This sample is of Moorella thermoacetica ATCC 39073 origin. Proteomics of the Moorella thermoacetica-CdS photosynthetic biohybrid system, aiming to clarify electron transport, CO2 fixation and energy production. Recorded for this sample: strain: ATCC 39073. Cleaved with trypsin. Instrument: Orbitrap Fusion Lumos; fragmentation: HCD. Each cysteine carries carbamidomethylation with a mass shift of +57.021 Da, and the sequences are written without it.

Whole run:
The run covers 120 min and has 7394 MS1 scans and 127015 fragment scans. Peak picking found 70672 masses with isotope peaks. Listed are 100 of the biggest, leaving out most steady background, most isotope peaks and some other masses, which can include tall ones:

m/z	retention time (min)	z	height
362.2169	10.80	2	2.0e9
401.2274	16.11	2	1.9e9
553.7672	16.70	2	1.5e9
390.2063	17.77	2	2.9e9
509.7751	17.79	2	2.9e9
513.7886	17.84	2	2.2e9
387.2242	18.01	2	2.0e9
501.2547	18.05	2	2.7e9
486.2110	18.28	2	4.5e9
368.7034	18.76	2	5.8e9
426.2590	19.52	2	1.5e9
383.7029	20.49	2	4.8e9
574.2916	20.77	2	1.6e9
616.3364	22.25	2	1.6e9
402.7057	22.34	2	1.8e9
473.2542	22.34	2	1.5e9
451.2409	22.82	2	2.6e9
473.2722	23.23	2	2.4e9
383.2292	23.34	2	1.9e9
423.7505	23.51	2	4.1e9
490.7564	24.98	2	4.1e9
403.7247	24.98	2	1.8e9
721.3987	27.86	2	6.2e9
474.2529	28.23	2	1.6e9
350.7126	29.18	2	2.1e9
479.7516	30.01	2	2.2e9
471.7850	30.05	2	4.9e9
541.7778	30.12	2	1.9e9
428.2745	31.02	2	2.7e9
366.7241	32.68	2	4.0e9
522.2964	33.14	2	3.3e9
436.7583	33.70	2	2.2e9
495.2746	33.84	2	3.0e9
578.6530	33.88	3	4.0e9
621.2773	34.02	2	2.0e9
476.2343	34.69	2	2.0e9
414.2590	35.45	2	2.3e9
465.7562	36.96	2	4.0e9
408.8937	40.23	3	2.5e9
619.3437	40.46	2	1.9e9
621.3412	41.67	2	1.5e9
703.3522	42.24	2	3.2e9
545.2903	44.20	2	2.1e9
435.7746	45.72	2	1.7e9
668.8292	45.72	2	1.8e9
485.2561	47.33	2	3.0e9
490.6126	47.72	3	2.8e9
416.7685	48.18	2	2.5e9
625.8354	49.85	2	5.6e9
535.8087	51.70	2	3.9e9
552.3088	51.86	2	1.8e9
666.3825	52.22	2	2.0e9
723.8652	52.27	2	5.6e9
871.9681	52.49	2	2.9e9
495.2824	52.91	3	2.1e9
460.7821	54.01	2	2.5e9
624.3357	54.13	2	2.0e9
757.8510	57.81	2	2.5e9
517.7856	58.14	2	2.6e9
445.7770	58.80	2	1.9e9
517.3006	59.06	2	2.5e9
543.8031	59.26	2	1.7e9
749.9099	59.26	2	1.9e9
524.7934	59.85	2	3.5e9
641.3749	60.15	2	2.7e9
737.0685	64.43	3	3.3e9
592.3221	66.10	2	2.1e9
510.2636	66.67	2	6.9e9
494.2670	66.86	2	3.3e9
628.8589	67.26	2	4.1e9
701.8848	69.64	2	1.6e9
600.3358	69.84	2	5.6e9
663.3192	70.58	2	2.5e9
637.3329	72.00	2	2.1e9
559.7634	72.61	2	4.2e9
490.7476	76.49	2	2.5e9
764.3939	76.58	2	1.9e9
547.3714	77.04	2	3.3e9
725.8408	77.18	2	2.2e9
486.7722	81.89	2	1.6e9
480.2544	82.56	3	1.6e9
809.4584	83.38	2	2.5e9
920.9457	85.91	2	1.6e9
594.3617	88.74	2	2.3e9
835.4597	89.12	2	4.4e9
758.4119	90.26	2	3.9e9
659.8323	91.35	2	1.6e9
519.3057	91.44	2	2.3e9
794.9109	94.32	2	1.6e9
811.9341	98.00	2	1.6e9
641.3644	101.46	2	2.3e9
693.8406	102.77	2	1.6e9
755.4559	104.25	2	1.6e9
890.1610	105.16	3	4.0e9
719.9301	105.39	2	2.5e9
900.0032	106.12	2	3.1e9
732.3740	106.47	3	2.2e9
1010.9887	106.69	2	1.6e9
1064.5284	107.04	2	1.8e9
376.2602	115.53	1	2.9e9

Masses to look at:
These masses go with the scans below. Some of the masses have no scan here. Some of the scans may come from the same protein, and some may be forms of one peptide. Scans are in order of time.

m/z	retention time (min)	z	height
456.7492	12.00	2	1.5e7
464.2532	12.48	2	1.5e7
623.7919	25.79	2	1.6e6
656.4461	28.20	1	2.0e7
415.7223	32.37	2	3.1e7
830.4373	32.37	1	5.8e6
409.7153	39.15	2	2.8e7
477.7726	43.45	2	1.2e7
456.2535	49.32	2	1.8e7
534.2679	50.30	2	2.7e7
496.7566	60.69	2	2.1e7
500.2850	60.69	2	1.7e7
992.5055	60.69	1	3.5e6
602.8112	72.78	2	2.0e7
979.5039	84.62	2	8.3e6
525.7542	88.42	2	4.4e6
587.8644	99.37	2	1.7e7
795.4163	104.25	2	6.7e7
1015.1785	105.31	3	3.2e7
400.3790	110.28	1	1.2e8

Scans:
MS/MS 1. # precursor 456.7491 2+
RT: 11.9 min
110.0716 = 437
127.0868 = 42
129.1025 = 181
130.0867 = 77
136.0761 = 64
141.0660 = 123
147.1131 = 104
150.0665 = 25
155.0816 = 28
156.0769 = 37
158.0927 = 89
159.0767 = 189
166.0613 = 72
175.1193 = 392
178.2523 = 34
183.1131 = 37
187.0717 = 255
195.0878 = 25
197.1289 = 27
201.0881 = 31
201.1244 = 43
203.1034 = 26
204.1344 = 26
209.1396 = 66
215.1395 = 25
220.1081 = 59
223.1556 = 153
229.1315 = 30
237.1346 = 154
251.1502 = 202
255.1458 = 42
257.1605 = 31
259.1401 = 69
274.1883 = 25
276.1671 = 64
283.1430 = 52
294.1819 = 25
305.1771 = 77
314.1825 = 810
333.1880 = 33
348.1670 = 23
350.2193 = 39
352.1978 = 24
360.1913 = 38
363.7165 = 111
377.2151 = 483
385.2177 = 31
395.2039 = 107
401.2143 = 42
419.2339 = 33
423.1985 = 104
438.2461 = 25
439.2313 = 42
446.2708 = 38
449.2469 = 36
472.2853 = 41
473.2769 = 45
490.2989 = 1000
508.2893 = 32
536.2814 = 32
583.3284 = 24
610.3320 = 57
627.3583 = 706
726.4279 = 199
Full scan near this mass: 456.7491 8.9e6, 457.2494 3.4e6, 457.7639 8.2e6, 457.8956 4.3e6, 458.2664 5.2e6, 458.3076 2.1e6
Candidate: GEVHLTTR, almost certain
Protein: Nitrite and sulphite reductase 4Fe-4S region (Moth_1969, Q2RH22)
Assigned peaks: 175.1193 y1 | 276.1671 y2 | 377.2151 y3 | 490.2989 y4 | 627.3583 y5 | 314.1825 y5²⁺ | 726.4279 y6 | 363.7165 y6²⁺ | 187.0717 b2 | 423.1985 b4 | 536.2814 b5 | 158.0927 y1-NH3 | 259.1401 y2-NH3 | 360.1913 y3-NH3 | 472.2853 y4-H2O | 473.2769 y4-NH3 | 610.3320 y5-NH3 | 305.1771 y5-H2O²⁺ | 419.2339 y7-H2O²⁺ | 159.0767 a2 | 395.2039 a4 | 508.2893 a5 | 197.1289 internal LT-H2O | 203.1034 internal TT | 209.1396 internal VH-CO | 215.1395 internal LT | 223.1556 internal HL-CO | 237.1346 internal VH | 251.1502 internal HL | 350.2193 internal VHL | 352.1978 internal HLT | 110.0716 imm H

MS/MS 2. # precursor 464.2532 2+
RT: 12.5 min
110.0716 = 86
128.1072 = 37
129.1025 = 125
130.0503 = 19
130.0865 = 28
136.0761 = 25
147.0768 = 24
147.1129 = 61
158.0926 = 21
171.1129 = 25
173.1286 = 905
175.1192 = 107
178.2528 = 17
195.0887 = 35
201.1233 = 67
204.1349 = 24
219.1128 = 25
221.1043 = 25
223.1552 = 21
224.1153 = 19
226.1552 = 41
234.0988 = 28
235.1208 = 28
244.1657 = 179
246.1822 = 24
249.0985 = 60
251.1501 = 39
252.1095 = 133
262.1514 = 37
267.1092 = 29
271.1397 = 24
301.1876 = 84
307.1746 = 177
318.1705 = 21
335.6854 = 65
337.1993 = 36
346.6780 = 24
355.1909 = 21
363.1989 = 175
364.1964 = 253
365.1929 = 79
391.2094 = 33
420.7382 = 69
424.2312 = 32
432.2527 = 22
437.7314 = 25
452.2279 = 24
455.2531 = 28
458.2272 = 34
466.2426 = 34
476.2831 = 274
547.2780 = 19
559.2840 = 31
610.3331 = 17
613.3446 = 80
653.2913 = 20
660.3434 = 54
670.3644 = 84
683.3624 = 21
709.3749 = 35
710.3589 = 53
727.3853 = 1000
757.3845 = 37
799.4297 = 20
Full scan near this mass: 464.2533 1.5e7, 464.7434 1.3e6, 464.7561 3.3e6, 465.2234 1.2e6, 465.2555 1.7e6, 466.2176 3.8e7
Candidate: SIGGHLTSR, almost certain
Protein: Nitrite and sulphite reductase 4Fe-4S region (Moth_1969, Q2RH22)
Assigned peaks: 175.1192 y1 | 262.1514 y2 | 363.1989 y3 | 476.2831 y4 | 613.3446 y5 | 307.1746 y5²⁺ | 670.3644 y6 | 335.6854 y6²⁺ | 727.3853 y7 | 364.1964 y7²⁺ | 420.7382 y8²⁺ | 201.1233 b2 | 452.2279 b5 | 158.0926 y1-NH3 | 709.3749 y7-H2O | 710.3589 y7-NH3 | 355.1909 y7-H2O²⁺ | 173.1286 a2 | 424.2312 a5 | 455.2531 precursor-H2O²⁺ | 171.1129 internal IG | 195.0887 internal GH | 223.1552 internal HL-CO | 251.1501 internal HL | 252.1095 internal GGH | 365.1929 internal IGGH | 110.0716 imm H

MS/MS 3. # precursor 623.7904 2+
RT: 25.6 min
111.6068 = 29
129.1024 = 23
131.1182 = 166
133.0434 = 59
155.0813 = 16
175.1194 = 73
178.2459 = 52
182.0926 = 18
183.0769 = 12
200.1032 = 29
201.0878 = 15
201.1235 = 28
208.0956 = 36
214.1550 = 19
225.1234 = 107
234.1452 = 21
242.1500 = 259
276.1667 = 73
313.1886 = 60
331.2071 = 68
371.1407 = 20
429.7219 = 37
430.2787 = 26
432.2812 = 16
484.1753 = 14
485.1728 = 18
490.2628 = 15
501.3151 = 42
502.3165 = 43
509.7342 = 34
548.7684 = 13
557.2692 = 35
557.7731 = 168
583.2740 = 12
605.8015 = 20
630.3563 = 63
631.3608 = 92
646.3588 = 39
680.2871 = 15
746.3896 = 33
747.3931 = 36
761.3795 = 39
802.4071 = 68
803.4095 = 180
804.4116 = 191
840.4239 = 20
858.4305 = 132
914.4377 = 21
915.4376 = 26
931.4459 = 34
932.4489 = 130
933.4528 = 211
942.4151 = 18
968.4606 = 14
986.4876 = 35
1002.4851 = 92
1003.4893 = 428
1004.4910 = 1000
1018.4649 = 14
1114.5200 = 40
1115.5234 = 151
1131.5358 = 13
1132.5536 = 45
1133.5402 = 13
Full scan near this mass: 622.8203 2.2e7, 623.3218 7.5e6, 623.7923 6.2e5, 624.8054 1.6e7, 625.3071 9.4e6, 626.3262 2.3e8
Candidate: EVCPN[Deamidated]GVVDTR, highly likely
Protein: Nitrite and sulphite reductase 4Fe-4S region (Moth_1969, Q2RH22)
Assigned peaks: 175.1194 y1 | 276.1667 y2 | 490.2628 y4 | 646.3588 y6 | 761.3795 y7 | 858.4305 y8 | 429.7219 y8²⁺ | 1018.4649 y9 | 509.7342 y9²⁺ | 840.4239 y8-H2O | 371.1407 b3-H2O | 201.1235 a2 | 133.0434 imm C(cam)

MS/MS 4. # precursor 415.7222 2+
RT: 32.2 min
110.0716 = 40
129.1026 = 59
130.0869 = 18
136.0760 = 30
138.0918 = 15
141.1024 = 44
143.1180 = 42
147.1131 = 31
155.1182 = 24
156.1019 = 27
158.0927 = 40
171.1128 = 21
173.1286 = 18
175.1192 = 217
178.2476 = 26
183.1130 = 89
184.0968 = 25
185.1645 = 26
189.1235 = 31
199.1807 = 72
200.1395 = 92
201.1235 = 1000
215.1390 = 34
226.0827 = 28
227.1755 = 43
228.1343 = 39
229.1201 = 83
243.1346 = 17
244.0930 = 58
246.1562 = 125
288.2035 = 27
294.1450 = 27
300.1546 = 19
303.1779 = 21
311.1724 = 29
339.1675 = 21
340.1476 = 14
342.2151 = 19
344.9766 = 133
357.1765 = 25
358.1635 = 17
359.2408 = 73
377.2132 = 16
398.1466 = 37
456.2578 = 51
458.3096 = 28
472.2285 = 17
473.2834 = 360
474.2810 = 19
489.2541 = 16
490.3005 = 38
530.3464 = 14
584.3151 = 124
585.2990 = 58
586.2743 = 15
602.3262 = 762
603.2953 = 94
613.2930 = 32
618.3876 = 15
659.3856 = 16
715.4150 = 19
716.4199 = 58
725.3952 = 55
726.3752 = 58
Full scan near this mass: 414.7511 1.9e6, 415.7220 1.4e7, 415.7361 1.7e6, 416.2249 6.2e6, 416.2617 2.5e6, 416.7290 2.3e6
Candidate: DLENIAR, almost certain
Protein: Nitrite and sulphite reductase 4Fe-4S region (Moth_1969, Q2RH22)
Assigned peaks: 175.1192 y1 | 246.1562 y2 | 359.2408 y3 | 473.2834 y4 | 602.3262 y5 | 715.4150 y6 | 229.1201 b2 | 358.1635 b3 | 158.0927 y1-NH3 | 342.2151 y3-NH3 | 456.2578 y4-NH3 | 584.3151 y5-H2O | 340.1476 b3-H2O | 201.1235 a2 | 200.1395 internal NI-CO | 215.1390 internal LE-CO | 226.0827 internal EN-H2O | 228.1343 internal NI | 243.1346 internal LE | 244.0930 internal EN | 339.1675 internal LEN-H2O | 357.1765 internal LEN

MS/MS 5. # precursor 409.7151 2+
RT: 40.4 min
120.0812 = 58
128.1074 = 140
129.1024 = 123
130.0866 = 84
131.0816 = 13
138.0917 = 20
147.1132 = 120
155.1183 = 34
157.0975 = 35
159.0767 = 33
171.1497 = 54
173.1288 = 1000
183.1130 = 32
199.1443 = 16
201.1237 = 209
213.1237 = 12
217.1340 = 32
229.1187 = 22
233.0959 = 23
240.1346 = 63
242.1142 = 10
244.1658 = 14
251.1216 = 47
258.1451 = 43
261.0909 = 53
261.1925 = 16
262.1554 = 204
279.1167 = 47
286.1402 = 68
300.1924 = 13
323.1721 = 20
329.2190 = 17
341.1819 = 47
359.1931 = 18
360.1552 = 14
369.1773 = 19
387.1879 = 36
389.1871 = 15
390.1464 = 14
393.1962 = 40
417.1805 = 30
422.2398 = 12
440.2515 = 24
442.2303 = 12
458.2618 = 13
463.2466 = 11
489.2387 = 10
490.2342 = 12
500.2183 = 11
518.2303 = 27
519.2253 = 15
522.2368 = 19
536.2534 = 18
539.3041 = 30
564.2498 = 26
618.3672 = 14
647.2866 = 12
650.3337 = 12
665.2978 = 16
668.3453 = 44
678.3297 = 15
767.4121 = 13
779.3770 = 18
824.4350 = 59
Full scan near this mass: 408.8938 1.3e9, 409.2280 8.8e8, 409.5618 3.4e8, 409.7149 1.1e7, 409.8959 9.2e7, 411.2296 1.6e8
Candidate: no reliable match

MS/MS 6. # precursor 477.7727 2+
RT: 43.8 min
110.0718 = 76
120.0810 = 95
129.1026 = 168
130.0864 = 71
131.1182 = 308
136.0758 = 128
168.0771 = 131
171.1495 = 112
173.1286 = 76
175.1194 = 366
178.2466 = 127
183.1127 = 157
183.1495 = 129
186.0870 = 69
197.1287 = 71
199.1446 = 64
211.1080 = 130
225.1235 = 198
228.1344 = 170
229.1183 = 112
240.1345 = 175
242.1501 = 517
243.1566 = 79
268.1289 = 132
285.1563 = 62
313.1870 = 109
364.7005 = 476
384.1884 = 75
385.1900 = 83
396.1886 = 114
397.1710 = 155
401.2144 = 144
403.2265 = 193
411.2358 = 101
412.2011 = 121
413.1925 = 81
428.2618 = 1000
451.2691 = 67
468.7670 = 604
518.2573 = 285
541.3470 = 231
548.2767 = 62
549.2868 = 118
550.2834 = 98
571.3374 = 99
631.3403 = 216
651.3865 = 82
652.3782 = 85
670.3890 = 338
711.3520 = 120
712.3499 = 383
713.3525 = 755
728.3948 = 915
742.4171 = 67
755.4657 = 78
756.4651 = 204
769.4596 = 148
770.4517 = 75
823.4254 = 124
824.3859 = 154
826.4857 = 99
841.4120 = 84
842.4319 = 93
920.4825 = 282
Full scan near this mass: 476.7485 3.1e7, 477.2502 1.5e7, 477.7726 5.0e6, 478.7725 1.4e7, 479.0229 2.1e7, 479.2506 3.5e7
Candidate: QGVEIPGVR, almost certain
Protein: Nitrite and sulphite reductase 4Fe-4S region (Moth_1969, Q2RH22)
Assigned peaks: 175.1194 y1 | 428.2618 y4 | 541.3470 y5 | 670.3890 y6 | 769.4596 y7 | 826.4857 y8 | 186.0870 b2 | 285.1563 b3 | 411.2358 y4-NH3 | 652.3782 y6-H2O | 168.0771 b2-H2O | 268.1289 b3-NH3 | 396.1886 b4-H2O | 397.1710 b4-NH3 | 468.7670 precursor-H2O²⁺

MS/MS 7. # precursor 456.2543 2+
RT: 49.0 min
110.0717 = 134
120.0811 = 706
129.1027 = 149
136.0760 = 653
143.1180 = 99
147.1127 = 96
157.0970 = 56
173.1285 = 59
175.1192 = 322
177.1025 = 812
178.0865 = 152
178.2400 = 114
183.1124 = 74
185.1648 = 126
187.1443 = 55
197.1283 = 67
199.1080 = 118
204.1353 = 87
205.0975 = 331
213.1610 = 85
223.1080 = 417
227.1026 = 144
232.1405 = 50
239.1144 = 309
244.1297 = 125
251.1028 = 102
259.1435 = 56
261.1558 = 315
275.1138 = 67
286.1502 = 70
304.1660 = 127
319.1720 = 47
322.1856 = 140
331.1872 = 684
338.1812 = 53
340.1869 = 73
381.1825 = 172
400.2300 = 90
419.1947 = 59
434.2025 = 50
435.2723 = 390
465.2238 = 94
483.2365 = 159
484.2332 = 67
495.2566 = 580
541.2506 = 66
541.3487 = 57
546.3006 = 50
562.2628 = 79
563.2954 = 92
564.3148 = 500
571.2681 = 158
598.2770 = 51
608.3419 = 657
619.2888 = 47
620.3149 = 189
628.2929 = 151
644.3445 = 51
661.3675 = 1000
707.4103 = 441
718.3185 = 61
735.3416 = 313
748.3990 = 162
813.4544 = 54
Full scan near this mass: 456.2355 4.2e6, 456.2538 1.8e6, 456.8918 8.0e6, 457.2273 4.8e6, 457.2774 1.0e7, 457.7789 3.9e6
Candidate: GFVLYAGGK, almost certain
Protein: Nitrite and sulphite reductase 4Fe-4S region (Moth_1969, Q2RH22)
Assigned peaks: 147.1127 y1 | 204.1353 y2 | 261.1558 y3 | 495.2566 y5 | 608.3419 y6 | 707.4103 y7 | 205.0975 b2 | 304.1660 b3 | 129.1027 y1-H2O | 244.1297 y3-NH3 | 177.1025 a2 | 120.0811 imm F | 136.0760 imm Y
Apparently also in the isolation window: YSPELFR/2 at m/z 456.24, with 175.1192 y1 | 251.1028 b2 | 322.1856 y2 | 435.2723 y3 | 564.3148 y4 | 661.3675 y5 | 748.3990 y6

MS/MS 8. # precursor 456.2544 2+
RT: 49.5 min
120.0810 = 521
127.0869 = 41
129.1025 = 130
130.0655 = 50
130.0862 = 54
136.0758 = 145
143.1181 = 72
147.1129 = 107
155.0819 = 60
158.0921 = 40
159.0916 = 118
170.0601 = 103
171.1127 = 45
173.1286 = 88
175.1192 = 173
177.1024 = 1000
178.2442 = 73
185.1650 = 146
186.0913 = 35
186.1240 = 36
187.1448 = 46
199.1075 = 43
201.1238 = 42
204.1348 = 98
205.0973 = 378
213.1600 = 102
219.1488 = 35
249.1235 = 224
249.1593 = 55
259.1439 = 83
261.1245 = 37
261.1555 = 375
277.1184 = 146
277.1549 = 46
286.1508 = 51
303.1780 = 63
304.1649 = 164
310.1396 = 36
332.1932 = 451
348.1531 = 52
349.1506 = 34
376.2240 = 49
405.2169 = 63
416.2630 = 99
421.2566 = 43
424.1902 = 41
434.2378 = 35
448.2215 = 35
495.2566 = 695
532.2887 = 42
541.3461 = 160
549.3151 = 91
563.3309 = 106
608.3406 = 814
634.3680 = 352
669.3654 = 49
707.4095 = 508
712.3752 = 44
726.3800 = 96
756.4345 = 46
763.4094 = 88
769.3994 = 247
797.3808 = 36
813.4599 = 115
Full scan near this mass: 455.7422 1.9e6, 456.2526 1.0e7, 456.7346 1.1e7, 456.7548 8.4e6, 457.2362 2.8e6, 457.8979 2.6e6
The same precursor as scan 7 and at about the same time. Recurring here: scan 7's b2, b3, y1, y2, y3, y5, y6 and y7.
Candidate: GFVLYAGGK, almost certain
Protein: Nitrite and sulphite reductase 4Fe-4S region (Moth_1969, Q2RH22)
Assigned peaks: 147.1129 y1 | 204.1348 y2 | 261.1555 y3 | 332.1932 y4 | 495.2566 y5 | 608.3406 y6 | 707.4095 y7 | 205.0973 b2 | 304.1649 b3 | 129.1025 y1-H2O | 130.0862 y1-NH3 | 186.1240 y2-H2O | 177.1024 a2 | 185.1650 internal VL-CO | 213.1600 internal VL | 249.1593 internal LY-CO | 277.1549 internal LY | 349.1506 internal YAGG | 376.2240 internal VLY | 405.2169 internal LYAG | 120.0810 imm F | 136.0758 imm Y
Apparently also in the isolation window: FEAFIAGR/2 at m/z 455.74, with 175.1192 y1 | 277.1184 b2 | 303.1780 y3 | 348.1531 b3 | 416.2630 y4 | 563.3309 y5 | 634.3680 y6 | 763.4094 y7

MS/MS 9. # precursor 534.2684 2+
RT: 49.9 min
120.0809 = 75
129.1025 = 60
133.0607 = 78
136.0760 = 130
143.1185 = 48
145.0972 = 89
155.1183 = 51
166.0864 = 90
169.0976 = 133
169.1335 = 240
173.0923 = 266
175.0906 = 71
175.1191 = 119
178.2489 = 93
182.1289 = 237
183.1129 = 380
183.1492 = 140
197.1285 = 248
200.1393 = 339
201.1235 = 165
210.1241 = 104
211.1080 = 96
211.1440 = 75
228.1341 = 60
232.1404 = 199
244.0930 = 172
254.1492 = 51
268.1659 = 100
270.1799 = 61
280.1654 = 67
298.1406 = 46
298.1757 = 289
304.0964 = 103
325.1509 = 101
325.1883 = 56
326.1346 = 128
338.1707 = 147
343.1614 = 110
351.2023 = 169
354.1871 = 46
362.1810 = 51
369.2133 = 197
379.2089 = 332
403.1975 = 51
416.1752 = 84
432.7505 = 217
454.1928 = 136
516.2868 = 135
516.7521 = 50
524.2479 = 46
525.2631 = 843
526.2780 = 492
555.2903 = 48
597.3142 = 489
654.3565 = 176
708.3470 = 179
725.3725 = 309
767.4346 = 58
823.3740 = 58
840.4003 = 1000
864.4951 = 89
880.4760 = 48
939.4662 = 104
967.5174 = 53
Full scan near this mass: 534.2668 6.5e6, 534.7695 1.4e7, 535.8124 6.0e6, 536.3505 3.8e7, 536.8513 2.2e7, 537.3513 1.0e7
Candidate: QVDQAFFGR, almost certain
Protein: Nitrite and sulphite reductase 4Fe-4S region (Moth_1969, Q2RH22)
Assigned peaks: 175.1191 y1 | 232.1404 y2 | 379.2089 y3 | 526.2780 y4 | 597.3142 y5 | 725.3725 y6 | 840.4003 y7 | 939.4662 y8 | 228.1341 b2 | 343.1614 b3 | 362.1810 y3-NH3 | 708.3470 y6-NH3 | 823.3740 y7-NH3 | 210.1241 b2-H2O | 211.1080 b2-NH3 | 325.1509 b3-H2O | 326.1346 b3-NH3 | 454.1928 b4-NH3 | 524.2479 b5-H2O | 200.1393 a2 | 525.2631 precursor-H2O²⁺ | 244.0930 internal DQ | 120.0809 imm F

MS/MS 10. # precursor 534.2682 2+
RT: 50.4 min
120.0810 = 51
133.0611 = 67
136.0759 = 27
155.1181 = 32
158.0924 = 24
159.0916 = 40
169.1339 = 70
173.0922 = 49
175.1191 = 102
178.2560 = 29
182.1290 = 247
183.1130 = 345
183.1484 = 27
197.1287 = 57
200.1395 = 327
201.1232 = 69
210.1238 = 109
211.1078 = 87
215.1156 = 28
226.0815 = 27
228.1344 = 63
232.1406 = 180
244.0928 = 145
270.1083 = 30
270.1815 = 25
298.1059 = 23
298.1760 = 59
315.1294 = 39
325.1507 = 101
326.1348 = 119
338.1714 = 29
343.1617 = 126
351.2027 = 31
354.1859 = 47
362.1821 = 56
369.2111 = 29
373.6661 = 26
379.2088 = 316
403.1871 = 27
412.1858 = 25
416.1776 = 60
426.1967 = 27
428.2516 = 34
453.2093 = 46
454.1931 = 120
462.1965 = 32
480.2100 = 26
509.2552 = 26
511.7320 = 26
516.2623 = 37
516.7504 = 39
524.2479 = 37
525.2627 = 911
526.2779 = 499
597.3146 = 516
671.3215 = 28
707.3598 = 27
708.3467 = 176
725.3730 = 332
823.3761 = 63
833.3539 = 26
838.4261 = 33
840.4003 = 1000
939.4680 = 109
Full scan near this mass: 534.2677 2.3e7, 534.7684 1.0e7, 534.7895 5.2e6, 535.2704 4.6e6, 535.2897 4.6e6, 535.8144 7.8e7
Same precursor as scan 9 and at about the same time. Recurring here: scan 9's y1, y2, y3, y4, y5, y6, y7 and y8.
Candidate: QVDQAFFGR, almost certain
Protein: Nitrite and sulphite reductase 4Fe-4S region (Moth_1969, Q2RH22)
Assigned peaks: 175.1191 y1 | 232.1406 y2 | 379.2088 y3 | 526.2779 y4 | 597.3146 y5 | 725.3730 y6 | 840.4003 y7 | 939.4680 y8 | 228.1344 b2 | 343.1617 b3 | 158.0924 y1-NH3 | 215.1156 y2-NH3 | 362.1821 y3-NH3 | 509.2552 y4-NH3 | 708.3467 y6-NH3 | 823.3761 y7-NH3 | 412.1858 y7-NH3²⁺ | 210.1238 b2-H2O | 211.1078 b2-NH3 | 325.1507 b3-H2O | 326.1348 b3-NH3 | 453.2093 b4-H2O | 454.1931 b4-NH3 | 524.2479 b5-H2O | 671.3215 b6-H2O | 200.1395 a2 | 525.2627 precursor-H2O²⁺ | 244.0928 internal DQ | 315.1294 internal DQA | 462.1965 internal DQAF | 120.0810 imm F

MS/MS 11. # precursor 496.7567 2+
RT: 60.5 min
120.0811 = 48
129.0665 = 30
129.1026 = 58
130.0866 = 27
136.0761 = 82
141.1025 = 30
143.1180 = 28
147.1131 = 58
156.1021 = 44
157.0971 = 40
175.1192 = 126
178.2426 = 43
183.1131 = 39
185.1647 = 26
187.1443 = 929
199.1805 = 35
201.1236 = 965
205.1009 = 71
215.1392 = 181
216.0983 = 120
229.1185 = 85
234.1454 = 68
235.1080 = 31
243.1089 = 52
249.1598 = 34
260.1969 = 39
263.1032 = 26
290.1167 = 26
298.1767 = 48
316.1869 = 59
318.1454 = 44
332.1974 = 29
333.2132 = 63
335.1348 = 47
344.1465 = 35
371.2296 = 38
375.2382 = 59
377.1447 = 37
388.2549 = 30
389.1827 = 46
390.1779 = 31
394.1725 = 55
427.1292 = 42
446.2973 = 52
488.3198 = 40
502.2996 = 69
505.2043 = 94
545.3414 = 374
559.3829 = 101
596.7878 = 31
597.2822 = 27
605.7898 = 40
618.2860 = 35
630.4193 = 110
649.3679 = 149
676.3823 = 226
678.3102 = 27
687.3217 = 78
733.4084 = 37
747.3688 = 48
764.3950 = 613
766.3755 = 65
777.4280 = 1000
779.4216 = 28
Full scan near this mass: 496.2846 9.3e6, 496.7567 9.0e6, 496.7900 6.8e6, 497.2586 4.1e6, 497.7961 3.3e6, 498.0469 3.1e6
Candidate: DIDFNQLK, almost certain
Protein: Nitrite and sulphite reductase 4Fe-4S region (Moth_1969, Q2RH22)
Assigned peaks: 147.1131 y1 | 260.1969 y2 | 388.2549 y3 | 502.2996 y4 | 649.3679 y5 | 764.3950 y6 | 229.1185 b2 | 344.1465 b3 | 129.1026 y1-H2O | 130.0866 y1-NH3 | 371.2296 y3-NH3 | 747.3688 y6-NH3 | 201.1236 a2 | 377.1447 internal DFN | 390.1779 internal FNQ | 505.2043 internal DFNQ | 120.0811 imm F
Apparently also in the isolation window: TITMGISLR/2 at m/z 496.28, with 175.1192 y1 | 215.1392 b2 | 316.1869 b3 | 375.2382 y3 | 488.3198 y4 | 545.3414 y5 | 676.3823 y6 | 777.4280 y7

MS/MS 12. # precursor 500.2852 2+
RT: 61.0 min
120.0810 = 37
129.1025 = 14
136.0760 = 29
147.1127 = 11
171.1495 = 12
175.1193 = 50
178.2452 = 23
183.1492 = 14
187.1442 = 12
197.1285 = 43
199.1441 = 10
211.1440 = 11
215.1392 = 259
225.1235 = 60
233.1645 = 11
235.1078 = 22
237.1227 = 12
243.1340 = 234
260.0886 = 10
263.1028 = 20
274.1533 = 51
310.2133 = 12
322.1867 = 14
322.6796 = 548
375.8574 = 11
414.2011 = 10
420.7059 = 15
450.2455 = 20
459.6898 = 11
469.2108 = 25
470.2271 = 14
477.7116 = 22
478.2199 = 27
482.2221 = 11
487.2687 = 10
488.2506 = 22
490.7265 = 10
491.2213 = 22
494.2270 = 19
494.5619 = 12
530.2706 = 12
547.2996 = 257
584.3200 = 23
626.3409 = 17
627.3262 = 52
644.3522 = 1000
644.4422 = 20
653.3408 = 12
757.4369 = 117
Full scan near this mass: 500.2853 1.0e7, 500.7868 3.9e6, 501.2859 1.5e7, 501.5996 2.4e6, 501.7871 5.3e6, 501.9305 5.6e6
Candidate: ELIPPQFR, almost certain
Protein: Nitrite and sulphite reductase 4Fe-4S region (Moth_1969, Q2RH22)
Assigned peaks: 175.1193 y1 | 322.1867 y2 | 450.2455 y3 | 547.2996 y4 | 274.1533 y4²⁺ | 644.3522 y5 | 322.6796 y5²⁺ | 757.4369 y6 | 243.1340 b2 | 530.2706 y4-NH3 | 627.3262 y5-NH3 | 225.1235 b2-H2O | 215.1392 a2 | 183.1492 internal IP-CO | 211.1440 internal IP | 120.0810 imm F

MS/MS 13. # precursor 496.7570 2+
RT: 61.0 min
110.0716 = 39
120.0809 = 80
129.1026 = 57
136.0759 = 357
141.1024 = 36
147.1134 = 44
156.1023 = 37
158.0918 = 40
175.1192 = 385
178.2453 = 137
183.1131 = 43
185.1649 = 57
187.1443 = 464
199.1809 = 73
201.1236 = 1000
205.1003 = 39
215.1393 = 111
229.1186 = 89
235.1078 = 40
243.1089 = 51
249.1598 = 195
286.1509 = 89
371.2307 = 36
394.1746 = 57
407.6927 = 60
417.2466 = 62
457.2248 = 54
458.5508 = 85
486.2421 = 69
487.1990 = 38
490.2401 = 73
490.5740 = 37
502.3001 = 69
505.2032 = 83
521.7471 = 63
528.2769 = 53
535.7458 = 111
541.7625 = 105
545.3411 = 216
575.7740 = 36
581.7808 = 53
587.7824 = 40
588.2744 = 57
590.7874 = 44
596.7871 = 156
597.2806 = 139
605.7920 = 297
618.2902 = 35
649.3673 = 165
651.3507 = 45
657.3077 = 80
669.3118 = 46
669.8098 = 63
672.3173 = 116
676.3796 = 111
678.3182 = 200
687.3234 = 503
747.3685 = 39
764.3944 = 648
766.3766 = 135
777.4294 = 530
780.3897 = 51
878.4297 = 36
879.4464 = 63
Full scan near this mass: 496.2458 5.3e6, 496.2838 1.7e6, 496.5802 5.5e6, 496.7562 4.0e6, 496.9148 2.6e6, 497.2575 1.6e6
Same precursor as scan 11. The peaks in common include scan 11's b2, y1, y4, y5 and y6.
Candidate: DIDFNQLK, almost certain
Protein: Nitrite and sulphite reductase 4Fe-4S region (Moth_1969, Q2RH22)
Assigned peaks: 147.1134 y1 | 502.3001 y4 | 649.3673 y5 | 764.3944 y6 | 229.1186 b2 | 129.1026 y1-H2O | 371.2307 y3-NH3 | 747.3685 y6-NH3 | 201.1236 a2 | 505.2032 internal DFNQ | 120.0809 imm F

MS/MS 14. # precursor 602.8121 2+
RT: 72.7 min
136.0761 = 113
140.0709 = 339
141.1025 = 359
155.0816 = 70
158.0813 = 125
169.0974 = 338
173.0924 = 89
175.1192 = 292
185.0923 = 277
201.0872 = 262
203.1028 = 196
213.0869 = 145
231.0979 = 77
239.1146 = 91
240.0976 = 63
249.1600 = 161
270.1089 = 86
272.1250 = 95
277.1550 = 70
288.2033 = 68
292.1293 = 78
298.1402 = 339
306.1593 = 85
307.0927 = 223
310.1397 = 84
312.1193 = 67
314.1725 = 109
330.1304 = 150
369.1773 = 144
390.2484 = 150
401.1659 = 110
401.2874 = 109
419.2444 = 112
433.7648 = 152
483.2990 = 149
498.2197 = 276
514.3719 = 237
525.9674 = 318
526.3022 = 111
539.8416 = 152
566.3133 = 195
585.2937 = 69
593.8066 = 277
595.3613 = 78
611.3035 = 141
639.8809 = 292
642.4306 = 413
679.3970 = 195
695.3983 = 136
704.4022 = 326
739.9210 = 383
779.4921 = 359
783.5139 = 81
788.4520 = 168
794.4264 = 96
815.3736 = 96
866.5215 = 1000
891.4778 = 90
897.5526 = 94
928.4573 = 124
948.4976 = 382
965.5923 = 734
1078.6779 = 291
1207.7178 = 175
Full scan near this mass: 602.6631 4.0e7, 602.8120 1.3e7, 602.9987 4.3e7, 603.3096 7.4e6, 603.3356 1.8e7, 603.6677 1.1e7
Candidate: QQGPDLFIMR, highly likely
Protein: Nitrite and sulphite reductase 4Fe-4S region (Moth_1969, Q2RH22)
Assigned peaks: 175.1192 y1 | 306.1593 y2 | 419.2444 y3 | 566.3133 y4 | 679.3970 y5 | 794.4264 y6 | 891.4778 y7 | 948.4976 y8 | 239.1146 b2-H2O | 240.0976 b2-NH3 | 593.8066 precursor-H2O²⁺
Apparently also in the isolation window: ETPAEAEIVSHQLLLR/3 at m/z 602.66, with 231.0979 b2 | 288.2033 y2 | 401.2874 y3 | 514.3719 y4 | 642.4306 y5 | 779.4921 y6 | 866.5215 y7 | 965.5923 y8 | 1078.6779 y9 | 1207.7178 y10

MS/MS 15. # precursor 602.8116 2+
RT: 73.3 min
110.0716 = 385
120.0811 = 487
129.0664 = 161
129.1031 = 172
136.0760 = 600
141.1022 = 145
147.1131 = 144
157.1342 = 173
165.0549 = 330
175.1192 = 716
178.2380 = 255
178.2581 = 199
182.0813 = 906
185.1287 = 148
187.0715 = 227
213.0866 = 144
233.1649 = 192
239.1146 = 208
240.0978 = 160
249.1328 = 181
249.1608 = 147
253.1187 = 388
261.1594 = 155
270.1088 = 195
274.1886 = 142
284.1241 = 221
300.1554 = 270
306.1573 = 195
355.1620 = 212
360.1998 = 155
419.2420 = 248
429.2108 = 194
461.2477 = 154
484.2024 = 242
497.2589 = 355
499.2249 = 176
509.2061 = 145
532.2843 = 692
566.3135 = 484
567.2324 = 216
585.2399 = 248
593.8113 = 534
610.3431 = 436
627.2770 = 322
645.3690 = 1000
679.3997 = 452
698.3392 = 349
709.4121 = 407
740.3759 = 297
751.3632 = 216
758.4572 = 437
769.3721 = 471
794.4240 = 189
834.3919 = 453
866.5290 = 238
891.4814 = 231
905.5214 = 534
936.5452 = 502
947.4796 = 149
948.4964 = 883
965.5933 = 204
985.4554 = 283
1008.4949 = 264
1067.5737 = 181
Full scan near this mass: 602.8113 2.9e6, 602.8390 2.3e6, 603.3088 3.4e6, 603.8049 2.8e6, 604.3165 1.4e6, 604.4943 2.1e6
Same precursor as scan 14. Recurring here: scan 14's y1, y2, y3, y4, y5, y6, y7 and y8.
Candidate: QQGPDLFIMR, almost certain
Protein: Nitrite and sulphite reductase 4Fe-4S region (Moth_1969, Q2RH22)
Assigned peaks: 175.1192 y1 | 306.1573 y2 | 419.2420 y3 | 566.3135 y4 | 679.3997 y5 | 794.4240 y6 | 891.4814 y7 | 948.4964 y8 | 239.1146 b2-H2O | 240.0978 b2-NH3 | 509.2061 b5-NH3 | 593.8113 precursor-H2O²⁺ | 270.1088 internal GPD | 120.0811 imm F
Apparently also in the isolation window: EGIFIIAATNR/2 at m/z 602.84, with 187.0715 b2 | 300.1554 b3 | 461.2477 y4 | 532.2843 y5 | 645.3690 y6 | 758.4572 y7 | 905.5214 y8

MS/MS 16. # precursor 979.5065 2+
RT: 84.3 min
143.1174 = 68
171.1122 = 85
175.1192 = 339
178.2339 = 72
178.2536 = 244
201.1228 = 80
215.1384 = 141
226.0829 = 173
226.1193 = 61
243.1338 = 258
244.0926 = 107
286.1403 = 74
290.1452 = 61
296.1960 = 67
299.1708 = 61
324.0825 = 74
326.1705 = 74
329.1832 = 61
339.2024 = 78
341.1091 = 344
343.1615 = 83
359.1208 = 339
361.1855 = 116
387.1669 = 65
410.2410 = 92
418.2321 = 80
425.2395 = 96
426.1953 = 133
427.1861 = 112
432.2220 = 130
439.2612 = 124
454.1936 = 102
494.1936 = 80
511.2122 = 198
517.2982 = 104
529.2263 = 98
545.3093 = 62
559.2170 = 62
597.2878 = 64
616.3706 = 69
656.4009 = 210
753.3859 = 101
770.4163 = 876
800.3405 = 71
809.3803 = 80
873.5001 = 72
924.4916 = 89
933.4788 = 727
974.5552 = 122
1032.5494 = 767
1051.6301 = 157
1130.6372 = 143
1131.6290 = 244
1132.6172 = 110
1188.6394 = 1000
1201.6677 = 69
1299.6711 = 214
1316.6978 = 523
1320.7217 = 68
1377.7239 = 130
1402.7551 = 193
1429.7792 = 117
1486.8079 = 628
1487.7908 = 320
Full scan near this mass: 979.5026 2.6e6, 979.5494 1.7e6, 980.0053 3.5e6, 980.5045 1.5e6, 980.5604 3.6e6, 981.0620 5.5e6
Candidate: ENDIGLQGVVYPQLAADR, almost certain
Protein: Nitrite and sulphite reductase 4Fe-4S region (Moth_1969, Q2RH22)
Assigned peaks: 175.1192 y1 | 290.1452 y2 | 361.1855 y3 | 432.2220 y4 | 545.3093 y5 | 770.4163 y7 | 933.4788 y8 | 1032.5494 y9 | 1131.6290 y10 | 1188.6394 y11 | 1316.6978 y12 | 1429.7792 y13 | 1486.8079 y14 | 244.0926 b2 | 359.1208 b3 | 529.2263 b5 | 753.3859 y7-NH3 | 1299.6711 y12-NH3 | 226.0829 b2-H2O | 341.1091 b3-H2O | 454.1936 b4-H2O | 511.2122 b5-H2O | 809.3803 b8-H2O | 143.1174 internal IG-CO | 171.1122 internal IG | 226.1193 internal PQ | 286.1403 internal DIG | 299.1708 internal GLQ | 339.2024 internal PQL | 343.1615 internal NDI | 410.2410 internal PQLA
Apparently also in the isolation window: IELTVGGSAGVTGTVVVAEAK/2 at m/z 979.55, with 243.1338 b2 | 418.2321 y4 | 517.2982 y5 | 616.3706 y6 | 873.5001 y9 | 974.5552 y10 | 1130.6372 y12 | 1402.7551 y16

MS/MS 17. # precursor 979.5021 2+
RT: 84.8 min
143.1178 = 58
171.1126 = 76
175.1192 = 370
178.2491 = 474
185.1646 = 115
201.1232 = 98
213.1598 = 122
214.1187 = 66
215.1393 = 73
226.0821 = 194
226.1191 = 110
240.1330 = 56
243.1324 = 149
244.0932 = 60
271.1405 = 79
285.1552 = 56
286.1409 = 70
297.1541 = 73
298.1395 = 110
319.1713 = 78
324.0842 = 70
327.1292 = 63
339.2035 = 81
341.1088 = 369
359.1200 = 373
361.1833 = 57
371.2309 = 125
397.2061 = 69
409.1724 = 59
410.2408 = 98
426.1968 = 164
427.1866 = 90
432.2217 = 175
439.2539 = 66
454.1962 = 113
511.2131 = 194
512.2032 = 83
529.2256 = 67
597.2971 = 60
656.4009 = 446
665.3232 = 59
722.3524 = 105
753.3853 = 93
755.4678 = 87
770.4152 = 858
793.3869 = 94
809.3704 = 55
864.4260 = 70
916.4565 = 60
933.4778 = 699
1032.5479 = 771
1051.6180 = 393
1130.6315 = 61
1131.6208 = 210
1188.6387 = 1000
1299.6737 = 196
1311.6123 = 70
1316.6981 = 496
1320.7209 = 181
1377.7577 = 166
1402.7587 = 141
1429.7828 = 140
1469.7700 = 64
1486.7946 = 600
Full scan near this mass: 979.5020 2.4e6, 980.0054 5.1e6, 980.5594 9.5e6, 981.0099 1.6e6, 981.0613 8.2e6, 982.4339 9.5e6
Same precursor as scan 16 and at about the same time. Recurring here: scan 16's y7, y8, y9, y10, y11, y12, y13 and y14.
Candidate: ENDIGLQGVVYPQLAADR, almost certain
Protein: Nitrite and sulphite reductase 4Fe-4S region (Moth_1969, Q2RH22)
Assigned peaks: 175.1192 y1 | 361.1833 y3 | 432.2217 y4 | 770.4152 y7 | 933.4778 y8 | 1032.5479 y9 | 1131.6208 y10 | 1188.6387 y11 | 1316.6981 y12 | 1429.7828 y13 | 1486.7946 y14 | 244.0932 b2 | 359.1200 b3 | 529.2256 b5 | 753.3853 y7-NH3 | 916.4565 y8-NH3 | 1299.6737 y12-NH3 | 1469.7700 y14-NH3 | 226.0821 b2-H2O | 341.1088 b3-H2O | 454.1962 b4-H2O | 511.2131 b5-H2O | 512.2032 b5-NH3 | 143.1178 internal IG-CO | 171.1126 internal IG | 226.1191 internal PQ | 285.1552 internal QGV | 286.1409 internal DIG | 339.2035 internal PQL | 410.2408 internal PQLA

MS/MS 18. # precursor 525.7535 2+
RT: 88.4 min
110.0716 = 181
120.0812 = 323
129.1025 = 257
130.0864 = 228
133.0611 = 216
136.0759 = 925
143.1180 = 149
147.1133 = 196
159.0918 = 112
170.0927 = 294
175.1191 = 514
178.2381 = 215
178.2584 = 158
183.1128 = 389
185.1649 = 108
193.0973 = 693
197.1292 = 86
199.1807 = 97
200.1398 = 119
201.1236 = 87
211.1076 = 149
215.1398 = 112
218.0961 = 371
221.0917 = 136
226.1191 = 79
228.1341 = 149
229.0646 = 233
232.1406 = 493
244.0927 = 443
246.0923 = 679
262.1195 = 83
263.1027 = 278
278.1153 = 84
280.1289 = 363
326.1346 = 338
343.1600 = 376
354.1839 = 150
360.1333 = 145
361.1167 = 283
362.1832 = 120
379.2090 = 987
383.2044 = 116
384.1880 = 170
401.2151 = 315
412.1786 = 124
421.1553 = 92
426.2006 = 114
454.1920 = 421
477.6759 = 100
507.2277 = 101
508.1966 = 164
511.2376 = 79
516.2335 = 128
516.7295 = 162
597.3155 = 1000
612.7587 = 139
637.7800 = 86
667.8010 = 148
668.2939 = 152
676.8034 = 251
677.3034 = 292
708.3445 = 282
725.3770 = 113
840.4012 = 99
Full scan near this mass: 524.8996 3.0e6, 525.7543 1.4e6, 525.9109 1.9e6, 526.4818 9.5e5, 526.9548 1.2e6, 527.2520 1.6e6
Against scan 10, the neutral mass is about 17.03 Da lighter. Recurring here: scan 10's y1, y2, y3, y5, y6 and y7. Shifted by that mass: scan 10's b2 to 211.1076, b3 to 326.1346.
Candidate: [Gln->pyro-Glu]-QVDQAFFGR, almost certain
Protein: Nitrite and sulphite reductase 4Fe-4S region (Moth_1969, Q2RH22)
Assigned peaks: 175.1191 y1 | 232.1406 y2 | 379.2090 y3 | 597.3155 y5 | 725.3770 y6 | 840.4012 y7 | 211.1076 b2 | 326.1346 b3 | 454.1920 b4 | 362.1832 y3-NH3 | 708.3445 y6-NH3 | 193.0973 b2-H2O | 183.1128 a2 | 426.2006 a4 | 343.1600 internal VDQ | 120.0812 imm F

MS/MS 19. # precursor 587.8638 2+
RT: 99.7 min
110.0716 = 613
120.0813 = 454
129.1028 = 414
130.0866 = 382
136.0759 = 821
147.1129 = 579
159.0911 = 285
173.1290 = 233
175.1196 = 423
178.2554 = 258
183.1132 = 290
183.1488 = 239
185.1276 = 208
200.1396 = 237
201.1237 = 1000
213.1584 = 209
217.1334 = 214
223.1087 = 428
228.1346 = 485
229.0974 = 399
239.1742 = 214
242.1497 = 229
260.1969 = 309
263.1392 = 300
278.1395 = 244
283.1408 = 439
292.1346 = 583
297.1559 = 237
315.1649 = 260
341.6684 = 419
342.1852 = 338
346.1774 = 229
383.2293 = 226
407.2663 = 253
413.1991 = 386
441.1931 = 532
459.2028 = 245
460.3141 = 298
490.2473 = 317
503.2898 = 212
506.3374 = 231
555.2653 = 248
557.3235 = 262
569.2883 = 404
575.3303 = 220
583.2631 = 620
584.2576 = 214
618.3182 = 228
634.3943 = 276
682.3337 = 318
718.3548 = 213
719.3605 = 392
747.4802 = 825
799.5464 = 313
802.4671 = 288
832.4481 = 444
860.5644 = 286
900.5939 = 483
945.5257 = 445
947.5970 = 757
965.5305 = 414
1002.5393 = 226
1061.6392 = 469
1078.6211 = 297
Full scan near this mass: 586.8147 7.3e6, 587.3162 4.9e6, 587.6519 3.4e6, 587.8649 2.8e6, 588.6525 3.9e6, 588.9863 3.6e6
Candidate: INSILQVFIK, almost certain
Protein: Nitrite and sulphite reductase 4Fe-4S region (Moth_1969, Q2RH22)
Assigned peaks: 147.1129 y1 | 260.1969 y2 | 407.2663 y3 | 506.3374 y4 | 634.3943 y5 | 747.4802 y6 | 860.5644 y7 | 947.5970 y8 | 1061.6392 y9 | 228.1346 b2 | 315.1649 b3 | 129.1028 y1-H2O | 130.0866 y1-NH3 | 297.1559 b3-H2O | 200.1396 a2 | 120.0813 imm F

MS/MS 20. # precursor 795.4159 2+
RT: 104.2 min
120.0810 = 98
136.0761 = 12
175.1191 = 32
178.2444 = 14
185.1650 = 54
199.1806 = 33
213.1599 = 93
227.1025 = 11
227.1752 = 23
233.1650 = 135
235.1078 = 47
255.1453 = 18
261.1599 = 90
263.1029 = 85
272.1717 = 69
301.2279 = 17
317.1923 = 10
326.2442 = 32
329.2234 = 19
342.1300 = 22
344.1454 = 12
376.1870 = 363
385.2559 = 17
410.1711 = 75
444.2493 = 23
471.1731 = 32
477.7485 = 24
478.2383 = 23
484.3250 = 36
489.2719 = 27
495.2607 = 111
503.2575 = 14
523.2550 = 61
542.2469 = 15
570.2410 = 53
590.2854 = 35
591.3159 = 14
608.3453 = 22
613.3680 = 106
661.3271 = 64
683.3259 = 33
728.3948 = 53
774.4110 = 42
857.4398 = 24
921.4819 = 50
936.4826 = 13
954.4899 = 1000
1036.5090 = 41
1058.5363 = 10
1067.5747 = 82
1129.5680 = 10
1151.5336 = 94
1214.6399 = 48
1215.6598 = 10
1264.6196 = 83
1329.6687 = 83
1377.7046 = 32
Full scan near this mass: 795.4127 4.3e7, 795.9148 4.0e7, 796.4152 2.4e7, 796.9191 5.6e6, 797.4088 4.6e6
Candidate: LFDFIPEDEVIPR, almost certain
Protein: Nitrite and sulphite reductase 4Fe-4S region (Moth_1969, Q2RH22)
Assigned peaks: 175.1191 y1 | 272.1717 y2 | 385.2559 y3 | 484.3250 y4 | 613.3680 y5 | 728.3948 y6 | 857.4398 y7 | 954.4899 y8 | 477.7485 y8²⁺ | 1067.5747 y9 | 1214.6399 y10 | 1329.6687 y11 | 261.1599 b2 | 376.1870 b3 | 523.2550 b4 | 255.1453 y2-NH3 | 936.4826 y8-H2O | 233.1650 a2 | 495.2607 a4 | 227.1025 internal PE | 235.1078 internal FD-CO | 263.1029 internal FD | 342.1300 internal PED | 344.1454 internal DEV | 410.1711 internal FDF | 471.1731 internal PEDE | 570.2410 internal PEDEV | 683.3259 internal PEDEVI | 120.0810 imm F
Apparently also in the isolation window: VLIIDDFLASGEAAR/2 at m/z 795.43, with 213.1599 b2 | 317.1923 y3 | 326.2442 b3 | 503.2575 y5 | 590.2854 y6 | 661.3271 y7 | 774.4110 y8 | 921.4819 y9 | 1036.5090 y10 | 1151.5336 y11 | 1264.6196 y12 | 1377.7046 y13

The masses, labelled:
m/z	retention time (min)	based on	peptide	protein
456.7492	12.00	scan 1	GEVHLTTR	Nitrite and sulphite reductase 4Fe-4S region (Q2RH22)
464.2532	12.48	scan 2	SIGGHLTSR	Nitrite and sulphite reductase 4Fe-4S region (Q2RH22)
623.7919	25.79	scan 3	EVCPN[Deamidated]GVVDTR	Nitrite and sulphite reductase 4Fe-4S region (Q2RH22)
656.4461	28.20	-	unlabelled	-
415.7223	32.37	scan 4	DLENIAR	Nitrite and sulphite reductase 4Fe-4S region (Q2RH22)
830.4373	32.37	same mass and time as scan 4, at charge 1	DLENIAR	Nitrite and sulphite reductase 4Fe-4S region (Q2RH22)
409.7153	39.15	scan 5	unlabelled	-
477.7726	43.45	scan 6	QGVEIPGVR	Nitrite and sulphite reductase 4Fe-4S region (Q2RH22)
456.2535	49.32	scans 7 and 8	GFVLYAGGK	Nitrite and sulphite reductase 4Fe-4S region (Q2RH22)
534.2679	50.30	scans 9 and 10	QVDQAFFGR	Nitrite and sulphite reductase 4Fe-4S region (Q2RH22)
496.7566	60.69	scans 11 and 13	DIDFNQLK	Nitrite and sulphite reductase 4Fe-4S region (Q2RH22)
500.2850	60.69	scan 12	ELIPPQFR	Nitrite and sulphite reductase 4Fe-4S region (Q2RH22)
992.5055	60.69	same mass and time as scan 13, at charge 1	DIDFNQLK	Nitrite and sulphite reductase 4Fe-4S region (Q2RH22)
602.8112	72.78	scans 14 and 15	QQGPDLFIMR	Nitrite and sulphite reductase 4Fe-4S region (Q2RH22)
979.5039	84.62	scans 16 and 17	ENDIGLQGVVYPQLAADR	Nitrite and sulphite reductase 4Fe-4S region (Q2RH22)
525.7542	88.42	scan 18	[Gln->pyro-Glu]-QVDQAFFGR	Nitrite and sulphite reductase 4Fe-4S region (Q2RH22)
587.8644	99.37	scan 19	INSILQVFIK	Nitrite and sulphite reductase 4Fe-4S region (Q2RH22)
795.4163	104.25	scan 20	LFDFIPEDEVIPR	Nitrite and sulphite reductase 4Fe-4S region (Q2RH22)
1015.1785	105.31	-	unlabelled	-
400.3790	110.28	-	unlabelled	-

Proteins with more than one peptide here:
- Scans 1, 2, 3, 4, 6, 7, 8, 9, 10, 11, 12, 13, 14, 15, 16, 17, 18, 19 and 20: 13 peptides of Nitrite and sulphite reductase 4Fe-4S region (Moth_1969, Q2RH22). These scans cover residues 7-14, 21-30, 33-48, 56-72, 107-117, 122-130, 152-169, 220-228, 239-261 and 283-290 of its 299 residues.